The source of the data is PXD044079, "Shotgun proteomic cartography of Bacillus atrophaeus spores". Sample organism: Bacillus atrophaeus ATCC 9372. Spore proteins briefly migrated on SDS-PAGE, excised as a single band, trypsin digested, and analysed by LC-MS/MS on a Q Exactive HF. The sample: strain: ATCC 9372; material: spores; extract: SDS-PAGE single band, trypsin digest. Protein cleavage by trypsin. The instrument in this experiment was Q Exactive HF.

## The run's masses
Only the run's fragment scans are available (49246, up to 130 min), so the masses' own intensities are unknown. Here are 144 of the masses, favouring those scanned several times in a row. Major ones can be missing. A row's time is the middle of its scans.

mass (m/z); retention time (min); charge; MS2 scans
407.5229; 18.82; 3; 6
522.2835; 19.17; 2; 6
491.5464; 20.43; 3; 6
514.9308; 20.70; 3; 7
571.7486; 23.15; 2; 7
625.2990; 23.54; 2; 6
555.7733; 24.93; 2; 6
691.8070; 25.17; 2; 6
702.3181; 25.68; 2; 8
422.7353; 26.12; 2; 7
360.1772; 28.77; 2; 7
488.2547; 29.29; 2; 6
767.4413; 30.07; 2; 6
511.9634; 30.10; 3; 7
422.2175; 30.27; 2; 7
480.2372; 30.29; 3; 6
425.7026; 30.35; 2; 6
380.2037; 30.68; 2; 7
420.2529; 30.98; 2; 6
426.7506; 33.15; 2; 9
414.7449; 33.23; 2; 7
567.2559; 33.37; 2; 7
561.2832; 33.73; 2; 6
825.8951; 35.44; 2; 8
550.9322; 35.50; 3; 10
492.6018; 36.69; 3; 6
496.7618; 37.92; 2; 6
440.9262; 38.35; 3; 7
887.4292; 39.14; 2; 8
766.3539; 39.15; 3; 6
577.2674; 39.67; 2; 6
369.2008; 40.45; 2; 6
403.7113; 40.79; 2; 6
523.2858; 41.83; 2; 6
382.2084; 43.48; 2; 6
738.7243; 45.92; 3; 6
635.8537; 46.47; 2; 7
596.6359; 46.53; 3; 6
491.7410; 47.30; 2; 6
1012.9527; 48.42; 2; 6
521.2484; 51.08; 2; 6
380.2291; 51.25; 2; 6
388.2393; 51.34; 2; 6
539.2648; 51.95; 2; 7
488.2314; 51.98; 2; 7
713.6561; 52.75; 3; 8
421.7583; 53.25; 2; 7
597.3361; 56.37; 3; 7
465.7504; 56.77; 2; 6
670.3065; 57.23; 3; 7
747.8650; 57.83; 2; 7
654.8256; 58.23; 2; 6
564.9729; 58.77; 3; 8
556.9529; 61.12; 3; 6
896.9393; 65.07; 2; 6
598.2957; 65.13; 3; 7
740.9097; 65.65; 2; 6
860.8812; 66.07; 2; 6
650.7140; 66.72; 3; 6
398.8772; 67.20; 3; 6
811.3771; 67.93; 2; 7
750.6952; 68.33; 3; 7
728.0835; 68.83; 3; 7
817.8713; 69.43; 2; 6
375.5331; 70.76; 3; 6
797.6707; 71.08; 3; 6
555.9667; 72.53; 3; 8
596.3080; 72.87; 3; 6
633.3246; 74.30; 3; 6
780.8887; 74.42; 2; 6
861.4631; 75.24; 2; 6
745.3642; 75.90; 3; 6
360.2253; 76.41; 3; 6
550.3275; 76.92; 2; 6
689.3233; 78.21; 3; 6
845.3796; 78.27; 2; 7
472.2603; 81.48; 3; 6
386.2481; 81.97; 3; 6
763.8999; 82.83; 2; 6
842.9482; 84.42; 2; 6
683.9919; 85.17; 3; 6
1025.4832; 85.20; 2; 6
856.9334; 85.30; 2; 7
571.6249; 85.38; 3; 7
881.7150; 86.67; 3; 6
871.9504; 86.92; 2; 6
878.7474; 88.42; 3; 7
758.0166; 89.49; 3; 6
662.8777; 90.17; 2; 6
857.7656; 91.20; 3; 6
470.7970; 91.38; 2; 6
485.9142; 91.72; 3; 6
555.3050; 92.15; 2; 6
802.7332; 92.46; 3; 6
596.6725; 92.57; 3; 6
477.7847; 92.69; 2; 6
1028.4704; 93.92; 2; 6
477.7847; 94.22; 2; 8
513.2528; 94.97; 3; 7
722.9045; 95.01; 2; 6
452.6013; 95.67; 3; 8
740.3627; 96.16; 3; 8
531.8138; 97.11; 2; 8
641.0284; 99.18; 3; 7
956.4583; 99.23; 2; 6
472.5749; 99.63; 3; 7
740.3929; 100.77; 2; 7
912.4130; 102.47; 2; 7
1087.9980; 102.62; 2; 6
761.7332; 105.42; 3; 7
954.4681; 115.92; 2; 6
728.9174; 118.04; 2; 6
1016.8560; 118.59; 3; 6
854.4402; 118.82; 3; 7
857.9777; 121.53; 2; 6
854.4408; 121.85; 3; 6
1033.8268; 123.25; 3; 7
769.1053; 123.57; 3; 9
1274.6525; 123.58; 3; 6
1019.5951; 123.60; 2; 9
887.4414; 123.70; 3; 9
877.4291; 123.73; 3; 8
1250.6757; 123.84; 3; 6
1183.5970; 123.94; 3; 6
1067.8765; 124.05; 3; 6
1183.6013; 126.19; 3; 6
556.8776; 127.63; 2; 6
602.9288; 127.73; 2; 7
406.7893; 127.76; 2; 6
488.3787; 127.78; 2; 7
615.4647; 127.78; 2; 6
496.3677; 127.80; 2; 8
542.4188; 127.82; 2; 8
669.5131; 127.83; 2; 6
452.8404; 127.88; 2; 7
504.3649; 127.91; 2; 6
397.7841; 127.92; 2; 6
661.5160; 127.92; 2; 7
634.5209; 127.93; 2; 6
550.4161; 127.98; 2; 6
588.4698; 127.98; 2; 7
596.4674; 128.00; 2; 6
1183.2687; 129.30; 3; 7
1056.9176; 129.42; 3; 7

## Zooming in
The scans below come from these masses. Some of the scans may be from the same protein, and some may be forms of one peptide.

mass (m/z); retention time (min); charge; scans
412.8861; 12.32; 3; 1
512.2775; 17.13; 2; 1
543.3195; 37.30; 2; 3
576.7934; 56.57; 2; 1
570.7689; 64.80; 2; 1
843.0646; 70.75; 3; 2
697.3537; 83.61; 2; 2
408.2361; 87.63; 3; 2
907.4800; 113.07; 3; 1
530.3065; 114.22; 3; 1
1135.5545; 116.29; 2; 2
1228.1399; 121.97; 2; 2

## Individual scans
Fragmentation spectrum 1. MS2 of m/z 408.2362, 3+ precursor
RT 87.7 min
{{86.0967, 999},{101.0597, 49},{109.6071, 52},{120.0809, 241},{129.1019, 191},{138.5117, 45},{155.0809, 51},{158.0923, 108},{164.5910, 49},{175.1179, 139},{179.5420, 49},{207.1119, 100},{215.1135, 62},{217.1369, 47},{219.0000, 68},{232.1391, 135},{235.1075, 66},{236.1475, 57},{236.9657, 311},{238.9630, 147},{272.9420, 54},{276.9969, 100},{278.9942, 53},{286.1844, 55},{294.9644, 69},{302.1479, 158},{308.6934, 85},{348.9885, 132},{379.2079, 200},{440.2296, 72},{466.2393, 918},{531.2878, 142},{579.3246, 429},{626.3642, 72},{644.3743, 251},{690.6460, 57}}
What each peak is: y1 +R at 175.1179 | y2 +G at 232.1391 | y3 +F at 379.2079 | y4 +S at 466.2393 | y5 +L at 579.3246 | b5 at 531.2878 | b6 +L at 644.3743 | y1-NH3 at 158.0923 | y2-NH3 at 215.1135 | b6-H2O at 626.3642 | int(GP) at 155.0809 | int(SF-CO) at 207.1119 | int(SF) at 235.1075 | int(GPF) at 302.1479 | imm(L/I) at 86.0967 | imm(F) at 120.0809
Candidates, best first:
1. TKGPFLLSFGR, very strong
From: Alkaline phosphatase family protein (BATR1942_04415, A0ABM5LVE3)

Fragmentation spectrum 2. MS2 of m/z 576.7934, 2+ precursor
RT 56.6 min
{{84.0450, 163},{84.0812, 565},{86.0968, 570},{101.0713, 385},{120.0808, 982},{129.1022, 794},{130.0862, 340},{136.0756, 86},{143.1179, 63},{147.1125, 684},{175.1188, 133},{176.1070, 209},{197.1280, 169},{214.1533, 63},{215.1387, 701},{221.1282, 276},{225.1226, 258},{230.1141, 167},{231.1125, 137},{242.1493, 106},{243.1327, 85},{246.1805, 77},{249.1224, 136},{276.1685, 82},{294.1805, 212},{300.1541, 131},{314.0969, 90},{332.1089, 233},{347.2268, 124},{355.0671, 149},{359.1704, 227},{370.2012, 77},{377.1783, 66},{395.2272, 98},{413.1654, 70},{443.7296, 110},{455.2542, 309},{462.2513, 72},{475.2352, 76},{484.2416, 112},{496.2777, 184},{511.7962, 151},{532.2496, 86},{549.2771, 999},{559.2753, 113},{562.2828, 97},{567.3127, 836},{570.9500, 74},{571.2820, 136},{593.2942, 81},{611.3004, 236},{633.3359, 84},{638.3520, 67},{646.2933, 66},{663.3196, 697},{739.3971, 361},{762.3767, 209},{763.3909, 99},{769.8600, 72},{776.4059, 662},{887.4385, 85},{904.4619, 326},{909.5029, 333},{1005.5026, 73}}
What each peak is: y1 +R at 175.1188 | y4 +PYN at 549.2771 | y5 +N at 663.3196 | y6 +L at 776.4059 | y7 +Q at 904.4619 | y8 +T at 1005.5026 | b2 +FT at 249.1224 | b3 +Q at 377.1783 | y4-NH3 at 532.2496 | y5-NH3 at 646.2933 | y7-NH3 at 887.4385 | b2-H2O at 231.1125 | b3-H2O at 359.1704 | a2 at 221.1282 | imm(Q-NH3) at 84.0450 | imm(L/I) at 86.0968 | imm(Q) at 101.0713 | imm(F) at 120.0808 | imm(Y) at 136.0756
Candidates, best first:
1. FTQLNPYNR, very strong
From: Alkaline phosphatase family protein (BATR1942_04415, A0ABM5LVE3)
Probably mixed in: ELGLKDTTFK (2+), giving y1 at 147.1125 | b2 at 243.1327 | y2 at 294.1805 | b3 at 300.1541 | y3 at 395.2272 | y4 at 496.2777 | y5 at 611.3004 | y6 at 739.3971 | y8 at 909.5029

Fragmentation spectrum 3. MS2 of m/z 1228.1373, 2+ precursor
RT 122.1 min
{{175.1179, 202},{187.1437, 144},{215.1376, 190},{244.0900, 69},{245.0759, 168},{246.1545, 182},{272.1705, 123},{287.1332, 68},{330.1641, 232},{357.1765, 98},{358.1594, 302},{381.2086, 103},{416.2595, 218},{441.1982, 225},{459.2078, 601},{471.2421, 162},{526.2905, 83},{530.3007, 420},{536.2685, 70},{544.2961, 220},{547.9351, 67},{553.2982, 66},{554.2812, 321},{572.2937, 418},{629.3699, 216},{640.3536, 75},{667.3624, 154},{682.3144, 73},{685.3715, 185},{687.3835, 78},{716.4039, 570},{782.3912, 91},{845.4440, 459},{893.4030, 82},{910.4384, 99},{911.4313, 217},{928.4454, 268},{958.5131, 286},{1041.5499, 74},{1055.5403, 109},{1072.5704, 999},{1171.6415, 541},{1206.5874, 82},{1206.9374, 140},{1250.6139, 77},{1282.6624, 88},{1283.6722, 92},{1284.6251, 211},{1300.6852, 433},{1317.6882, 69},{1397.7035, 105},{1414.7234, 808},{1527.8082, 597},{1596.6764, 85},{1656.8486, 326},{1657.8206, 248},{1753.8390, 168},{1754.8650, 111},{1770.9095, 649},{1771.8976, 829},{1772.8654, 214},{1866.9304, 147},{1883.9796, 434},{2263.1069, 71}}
What each peak is: y1 +R at 175.1179 | y2 +A at 246.1545 | y4 +GL at 416.2595 | y5 +N at 530.3007 | y6 +V at 629.3699 | y7 +S at 716.4039 | y8 +E at 845.4440 | y9 +L at 958.5131 | y10 +N at 1072.5704 | y11 +V at 1171.6415 | y12 +E at 1300.6852 | y13 +N at 1414.7234 | y14 +L at 1527.8082 | y15 +E at 1656.8486 | y16 +N at 1770.9095 | y17 +I at 1883.9796 | b2 +TL at 215.1376 | b3 +D at 330.1641 | b4 +E at 459.2078 | b5 +I at 572.2937 | b6 +I at 685.3715 | b8 +NE at 928.4454 | b9 +L at 1041.5499 | b11 +NE at 1284.6251 | y10-NH3 at 1055.5403 | y12-H2O at 1282.6624 | y12-NH3 at 1283.6722 | y13-NH3 at 1397.7035 | y16-NH3 at 1753.8390 | y17-NH3 at 1866.9304 | b4-H2O at 441.1982 | b5-H2O at 554.2812 | b6-H2O at 667.3624 | b7-NH3 at 782.3912 | b8-H2O at 910.4384 | b8-NH3 at 911.4313 | b21-H2O at 2263.1069 | a2 at 187.1437 | a5 at 544.2961 | int(NE) at 244.0900 | int(DE) at 245.0759 | int(INE) at 357.1765 | int(LDE) at 358.1594 | int(LDEI) at 471.2421
Candidates, best first:
1. TLDEIINELNEVNLESVNGLAR, very strong
From: MlpA (BATR1942_06160, A0ABM5LWN6)

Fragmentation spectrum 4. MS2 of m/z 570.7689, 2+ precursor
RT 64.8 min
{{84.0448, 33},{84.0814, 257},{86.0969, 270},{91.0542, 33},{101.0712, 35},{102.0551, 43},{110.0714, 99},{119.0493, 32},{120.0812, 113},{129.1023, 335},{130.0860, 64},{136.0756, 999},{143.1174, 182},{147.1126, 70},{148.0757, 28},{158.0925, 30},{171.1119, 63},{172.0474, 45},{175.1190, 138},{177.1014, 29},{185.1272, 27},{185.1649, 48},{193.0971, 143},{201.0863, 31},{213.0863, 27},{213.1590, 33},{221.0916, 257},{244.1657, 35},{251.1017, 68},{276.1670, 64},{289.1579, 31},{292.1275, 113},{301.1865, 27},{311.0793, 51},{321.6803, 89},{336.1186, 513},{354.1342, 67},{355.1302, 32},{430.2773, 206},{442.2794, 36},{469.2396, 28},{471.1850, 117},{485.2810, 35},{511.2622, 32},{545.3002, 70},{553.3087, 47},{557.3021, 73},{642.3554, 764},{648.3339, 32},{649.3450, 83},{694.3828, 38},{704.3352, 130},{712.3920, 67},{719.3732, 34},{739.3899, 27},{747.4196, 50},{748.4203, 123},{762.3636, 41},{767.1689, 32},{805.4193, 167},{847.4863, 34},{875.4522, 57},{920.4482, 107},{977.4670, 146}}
What each peak is: y1 +R at 175.1190 | y4 +ALA at 430.2773 | y5 +D at 545.3002 | y6 +P at 642.3554 | y6(2+) at 321.6803 | y7 +Y at 805.4193 | y8 +D at 920.4482 | y9 +G at 977.4670 | b2 +YG at 221.0916 | b3 +D at 336.1186 | y1-NH3 at 158.0925 | a2 at 193.0971 | int(AL) at 185.1272 | int(PD) at 213.0863 | imm(L/I) at 86.0969 | imm(Y) at 136.0756
Candidates, best first:
1. YGDYPDALAR, very strong
From: Alkaline phosphatase family protein (BATR1942_04415, A0ABM5LVE3)

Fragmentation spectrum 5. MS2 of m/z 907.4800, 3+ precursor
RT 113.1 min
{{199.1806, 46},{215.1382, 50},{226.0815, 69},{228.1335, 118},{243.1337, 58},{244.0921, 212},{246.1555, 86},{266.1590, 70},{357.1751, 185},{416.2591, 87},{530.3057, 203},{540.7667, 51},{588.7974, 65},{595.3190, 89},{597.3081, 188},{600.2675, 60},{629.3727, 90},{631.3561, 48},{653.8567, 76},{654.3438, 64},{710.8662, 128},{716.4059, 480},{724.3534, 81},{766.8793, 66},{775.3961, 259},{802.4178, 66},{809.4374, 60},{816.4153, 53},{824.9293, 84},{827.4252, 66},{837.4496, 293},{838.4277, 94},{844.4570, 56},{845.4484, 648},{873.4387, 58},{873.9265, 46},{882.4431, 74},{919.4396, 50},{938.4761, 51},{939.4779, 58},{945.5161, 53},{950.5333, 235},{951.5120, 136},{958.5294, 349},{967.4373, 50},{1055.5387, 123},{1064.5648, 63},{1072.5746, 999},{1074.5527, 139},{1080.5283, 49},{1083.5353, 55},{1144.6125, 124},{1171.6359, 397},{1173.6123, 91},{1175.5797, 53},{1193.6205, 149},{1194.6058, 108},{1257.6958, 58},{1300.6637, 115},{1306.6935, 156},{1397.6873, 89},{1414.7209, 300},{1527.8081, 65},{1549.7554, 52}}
Relative to scan 3, this peptide measures about 265.16 Da heavier. The peaks in common include scan 3's y7, y8, y9, y10, y11, y12, y13 and y14. Shifted by that mass: that scan's b3 to 595.3190 (b5 here), b4 to 724.3534 (b6 here), b5 to 837.4496 (b7 here), b6 to 950.5333 (b8 here), b8 to 1193.6205 (b10 here).
What each peak is: y2 +AR at 246.1555 | y4 +GL at 416.2591 | y5 +N at 530.3057 | y6 +V at 629.3727 | y7 +S at 716.4059 | y8 +E at 845.4484 | y9 +L at 958.5294 | y10 +N at 1072.5746 | y11 +V at 1171.6359 | y12 +E at 1300.6637 | y13 +N at 1414.7209 | y14 +L at 1527.8081 | b2 +HK at 266.1590 | b5 +TLD at 595.3190 | b6 +E at 724.3534 | b7 +I at 837.4496 | b8 +I at 950.5333 | b9 +N at 1064.5648 | b10 +E at 1193.6205 | b10(2+) at 597.3081 | b11 +L at 1306.6935 | b11(2+) at 653.8567 | b12(2+) +N at 710.8662 | b13 +E at 1549.7554 | b13(2+) at 775.3961 | b14(2+) +V at 824.9293 | b16(2+) +NL at 938.4761 | y8-H2O at 827.4252 | y10-NH3 at 1055.5387 | y13-NH3 at 1397.6873 | b10-NH3(2+) at 588.7974 | b13-NH3(2+) at 766.8793 | b14-NH3(2+) at 816.4153 | b15-NH3(2+) at 873.4387 | int(TL) at 215.1382 | int(NE-H2O) at 226.0815 | int(IN) at 228.1335 | int(EI) at 243.1337 | int(NE) at 244.0921 | int(INE) at 357.1751
Candidates, best first:
1. HKTLDEIINELNEVNLESVNGLAR, very strong
From: MlpA (BATR1942_06160, A0ABM5LWN6)

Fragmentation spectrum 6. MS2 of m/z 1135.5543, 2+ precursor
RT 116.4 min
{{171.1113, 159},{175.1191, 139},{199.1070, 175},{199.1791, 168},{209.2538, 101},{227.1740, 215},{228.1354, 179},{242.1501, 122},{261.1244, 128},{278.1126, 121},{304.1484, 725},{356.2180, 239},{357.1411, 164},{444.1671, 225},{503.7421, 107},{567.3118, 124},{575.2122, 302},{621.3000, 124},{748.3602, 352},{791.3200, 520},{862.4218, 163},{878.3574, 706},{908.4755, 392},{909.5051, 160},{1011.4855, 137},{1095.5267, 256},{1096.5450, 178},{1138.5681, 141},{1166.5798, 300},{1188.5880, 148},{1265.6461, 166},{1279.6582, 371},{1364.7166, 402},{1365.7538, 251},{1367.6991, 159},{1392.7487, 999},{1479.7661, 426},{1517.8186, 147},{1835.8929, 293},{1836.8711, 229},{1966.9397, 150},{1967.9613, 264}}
What each peak is: y3 +PTS at 304.1484 | y8 at 791.3200 | y9 +S at 878.3574 | b6 at 748.3602 | b9 +YAL at 1095.5267 | b10 +A at 1166.5798 | b11 +L at 1279.6582 | b12 +I at 1392.7487 | b13 +S at 1479.7661 | b17 at 1835.8929 | b18 +M at 1966.9397 | int(PT-CO) at 171.1113 | int(PT) at 199.1070 | int(LI-CO) at 199.1791 | int(LI) at 227.1740 | int(PSGD) at 357.1411
Candidates, best first:
1. RIFTDDYALALISPSGDMPTS, strong
From: MlpA (BATR1942_06160, A0ABM5LWN6)

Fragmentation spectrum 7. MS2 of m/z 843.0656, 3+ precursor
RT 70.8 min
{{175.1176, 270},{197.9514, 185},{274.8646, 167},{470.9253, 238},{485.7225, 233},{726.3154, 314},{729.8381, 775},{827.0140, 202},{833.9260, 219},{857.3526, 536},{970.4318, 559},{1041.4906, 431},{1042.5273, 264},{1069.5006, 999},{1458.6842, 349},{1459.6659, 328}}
What each peak is: nothing assigned
Candidates, best first: unknown

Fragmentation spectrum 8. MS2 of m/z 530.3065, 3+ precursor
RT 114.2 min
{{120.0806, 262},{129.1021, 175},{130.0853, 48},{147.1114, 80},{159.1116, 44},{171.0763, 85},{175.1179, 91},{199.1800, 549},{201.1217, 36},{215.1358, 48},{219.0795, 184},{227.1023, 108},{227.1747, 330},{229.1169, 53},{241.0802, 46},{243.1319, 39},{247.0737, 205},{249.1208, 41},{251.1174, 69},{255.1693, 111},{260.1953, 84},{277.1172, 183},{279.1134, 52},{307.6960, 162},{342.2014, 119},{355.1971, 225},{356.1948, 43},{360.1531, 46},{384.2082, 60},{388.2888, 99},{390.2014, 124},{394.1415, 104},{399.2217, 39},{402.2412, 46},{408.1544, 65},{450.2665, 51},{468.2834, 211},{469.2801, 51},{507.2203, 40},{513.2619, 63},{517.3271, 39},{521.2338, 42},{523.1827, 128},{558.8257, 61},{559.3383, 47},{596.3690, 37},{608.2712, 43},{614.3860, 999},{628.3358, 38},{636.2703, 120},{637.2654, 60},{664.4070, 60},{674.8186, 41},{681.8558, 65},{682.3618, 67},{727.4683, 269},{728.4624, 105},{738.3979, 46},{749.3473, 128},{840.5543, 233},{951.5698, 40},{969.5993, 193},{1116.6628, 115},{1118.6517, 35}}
What each peak is: y1 +K at 147.1114 | y2 +L at 260.1953 | y3 +K at 388.2888 | y4 +E at 517.3271 | y5 +P at 614.3860 | y5(2+) at 307.6960 | y6 +L at 727.4683 | y7 +L at 840.5543 | y8 +E at 969.5993 | y9 +F at 1116.6628 | y9(2+) at 558.8257 | y12(2+) +LDM at 738.3979 | b2 +LL at 227.1747 | b3 +D at 342.2014 | b6 +MFE at 749.3473 | y1-H2O at 129.1021 | y1-NH3 at 130.0853 | y5-H2O at 596.3690 | y8-H2O at 951.5698 | a2 at 199.1800 | int(LD-CO) at 201.1217 | int(DM-CO) at 219.0795 | int(PE) at 227.1023 | int(LD) at 229.1169 | int(EL) at 243.1319 | int(DM) at 247.0737 | int(FE-CO) at 249.1208 | int(FE) at 277.1172 | int(MF) at 279.1134 | int(PEK) at 355.1971 | int(FEL) at 390.2014 | int(DMF) at 394.1415 | int(MFE) at 408.1544 | int(LPEK) at 468.2834 | int(DMFE) at 523.1827 | imm(F) at 120.0806
Candidates, best first:
1. LLDMFELLPEKLK, very strong
From: Alkaline phosphatase family protein (BATR1942_04415, A0ABM5LVE3)

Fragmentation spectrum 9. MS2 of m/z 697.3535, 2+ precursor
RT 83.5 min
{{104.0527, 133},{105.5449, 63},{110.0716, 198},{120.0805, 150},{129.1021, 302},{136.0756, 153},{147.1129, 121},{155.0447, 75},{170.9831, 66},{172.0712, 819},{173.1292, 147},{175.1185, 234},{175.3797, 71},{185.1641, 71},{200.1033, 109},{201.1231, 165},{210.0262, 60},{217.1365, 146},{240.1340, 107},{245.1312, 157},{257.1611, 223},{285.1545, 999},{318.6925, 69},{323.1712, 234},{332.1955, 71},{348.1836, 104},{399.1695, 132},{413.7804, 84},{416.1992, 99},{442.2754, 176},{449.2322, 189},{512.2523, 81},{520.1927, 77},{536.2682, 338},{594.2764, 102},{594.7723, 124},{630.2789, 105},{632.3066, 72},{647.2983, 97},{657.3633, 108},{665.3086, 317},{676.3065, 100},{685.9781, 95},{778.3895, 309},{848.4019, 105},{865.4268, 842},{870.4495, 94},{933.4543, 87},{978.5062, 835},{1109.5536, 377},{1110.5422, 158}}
What each peak is: y1 +K at 147.1129 | y3 +NS at 348.1836 | y4 +T at 449.2322 | y5 +S at 536.2682 | y6 +E at 665.3086 | y7 +L at 778.3895 | y8 +S at 865.4268 | y9 +L at 978.5062 | y10 +M at 1109.5536 | b2 +GN at 172.0712 | b3 +L at 285.1545 | b4 +M at 416.1992 | y1-H2O at 129.1021 | y6-H2O at 647.2983 | y8-NH3 at 848.4019 | b2-NH3 at 155.0447 | b4-NH3 at 399.1695 | b5-NH3 at 512.2523 | a3 at 257.1611 | int(LS-CO) at 173.1292 | int(LS) at 201.1231 | int(LM-CO) at 217.1365 | int(LM) at 245.1312 | imm(M) at 104.0527
Candidates, best first:
1. GNLMLSLESTNSK, very strong
From: MlpA (BATR1942_06160, A0ABM5LWN6)

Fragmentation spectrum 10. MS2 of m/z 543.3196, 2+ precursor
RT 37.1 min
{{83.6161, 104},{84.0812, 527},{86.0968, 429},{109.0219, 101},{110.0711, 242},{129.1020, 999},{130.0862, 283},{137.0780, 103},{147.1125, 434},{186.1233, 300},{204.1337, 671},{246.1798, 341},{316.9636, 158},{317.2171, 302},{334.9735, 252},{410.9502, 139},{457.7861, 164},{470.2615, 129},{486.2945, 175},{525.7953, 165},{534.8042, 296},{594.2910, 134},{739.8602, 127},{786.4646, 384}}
What each peak is: y1 +K at 147.1125 | y2 +G at 204.1337 | y3 +L at 317.2171 | y7 at 786.4646 | y8(2+) +K at 457.7861 | y9(2+) +G at 486.2945 | b9(2+) at 470.2615 | y1-H2O at 129.1020 | y1-NH3 at 130.0862 | y2-H2O at 186.1233 | p-NH3(2+) at 534.8042 | imm(K-NH3) at 84.0812 | imm(L/I) at 86.0968
Candidates, best first:
1. NGKNELLLGK, very strong
From: MlpA (BATR1942_06160, A0ABM5LWN6)

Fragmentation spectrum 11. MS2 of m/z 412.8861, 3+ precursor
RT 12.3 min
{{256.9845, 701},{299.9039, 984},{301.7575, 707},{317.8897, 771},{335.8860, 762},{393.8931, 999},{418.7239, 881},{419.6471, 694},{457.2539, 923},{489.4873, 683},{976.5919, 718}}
What each peak is: y4 at 457.2539 | y7(2+) +HEL at 418.7239
Candidates, best first:
1. GNTKHELNAPR, weak
From: Alkaline phosphatase family protein (BATR1942_04415, A0ABM5LVE3), if the peptide is right

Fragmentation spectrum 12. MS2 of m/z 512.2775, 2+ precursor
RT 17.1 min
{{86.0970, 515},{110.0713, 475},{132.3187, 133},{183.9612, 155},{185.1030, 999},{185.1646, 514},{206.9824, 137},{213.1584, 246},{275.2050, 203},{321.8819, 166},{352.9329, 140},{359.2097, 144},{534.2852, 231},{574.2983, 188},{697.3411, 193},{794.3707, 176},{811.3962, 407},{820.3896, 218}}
What each peak is: y2 +KK at 275.2050 | y5 +GSD at 534.2852 | y6 +Y at 697.3411 | y7 +N at 811.3962 | b2 +LV at 213.1584 | y7-NH3 at 794.3707 | a2 at 185.1646 | imm(L/I) at 86.0970
Candidates, best first:
1. LVNYGSDKK, very strong
From: Alkaline phosphatase family protein (BATR1942_04415, A0ABM5LVE3)

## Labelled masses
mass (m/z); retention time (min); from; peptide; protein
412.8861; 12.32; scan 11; GNTKHELNAPR (uncertain); Alkaline phosphatase family protein (A0ABM5LVE3), if the peptide is right
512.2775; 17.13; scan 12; LVNYGSDKK; Alkaline phosphatase family protein (A0ABM5LVE3)
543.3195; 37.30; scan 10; NGKNELLLGK; MlpA (A0ABM5LWN6)
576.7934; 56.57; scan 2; FTQLNPYNR; Alkaline phosphatase family protein (A0ABM5LVE3)
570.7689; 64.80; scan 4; YGDYPDALAR; Alkaline phosphatase family protein (A0ABM5LVE3)
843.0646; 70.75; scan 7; not assigned; -
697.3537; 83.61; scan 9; GNLMLSLESTNSK; MlpA (A0ABM5LWN6)
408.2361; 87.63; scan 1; TKGPFLLSFGR; Alkaline phosphatase family protein (A0ABM5LVE3)
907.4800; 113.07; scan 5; HKTLDEIINELNEVNLESVNGLAR; MlpA (A0ABM5LWN6)
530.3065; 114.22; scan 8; LLDMFELLPEKLK; Alkaline phosphatase family protein (A0ABM5LVE3)
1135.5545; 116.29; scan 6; RIFTDDYALALISPSGDMPTS; MlpA (A0ABM5LWN6)
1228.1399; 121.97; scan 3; TLDEIINELNEVNLESVNGLAR; MlpA (A0ABM5LWN6)

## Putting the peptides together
- Scans 1, 2, 4, 8 and 12: 5 peptides of Alkaline phosphatase family protein (BATR1942_04415, A0ABM5LVE3). These scans cover residues 121-129, 191-223 and 438-447 of its 523 residues. Scan 11 may belong here too.
- Scans 3, 5, 6, 9 and 10: 5 peptides of MlpA (BATR1942_06160, A0ABM5LWN6). These scans cover residues 340-352 and 356-410 of its 410 residues.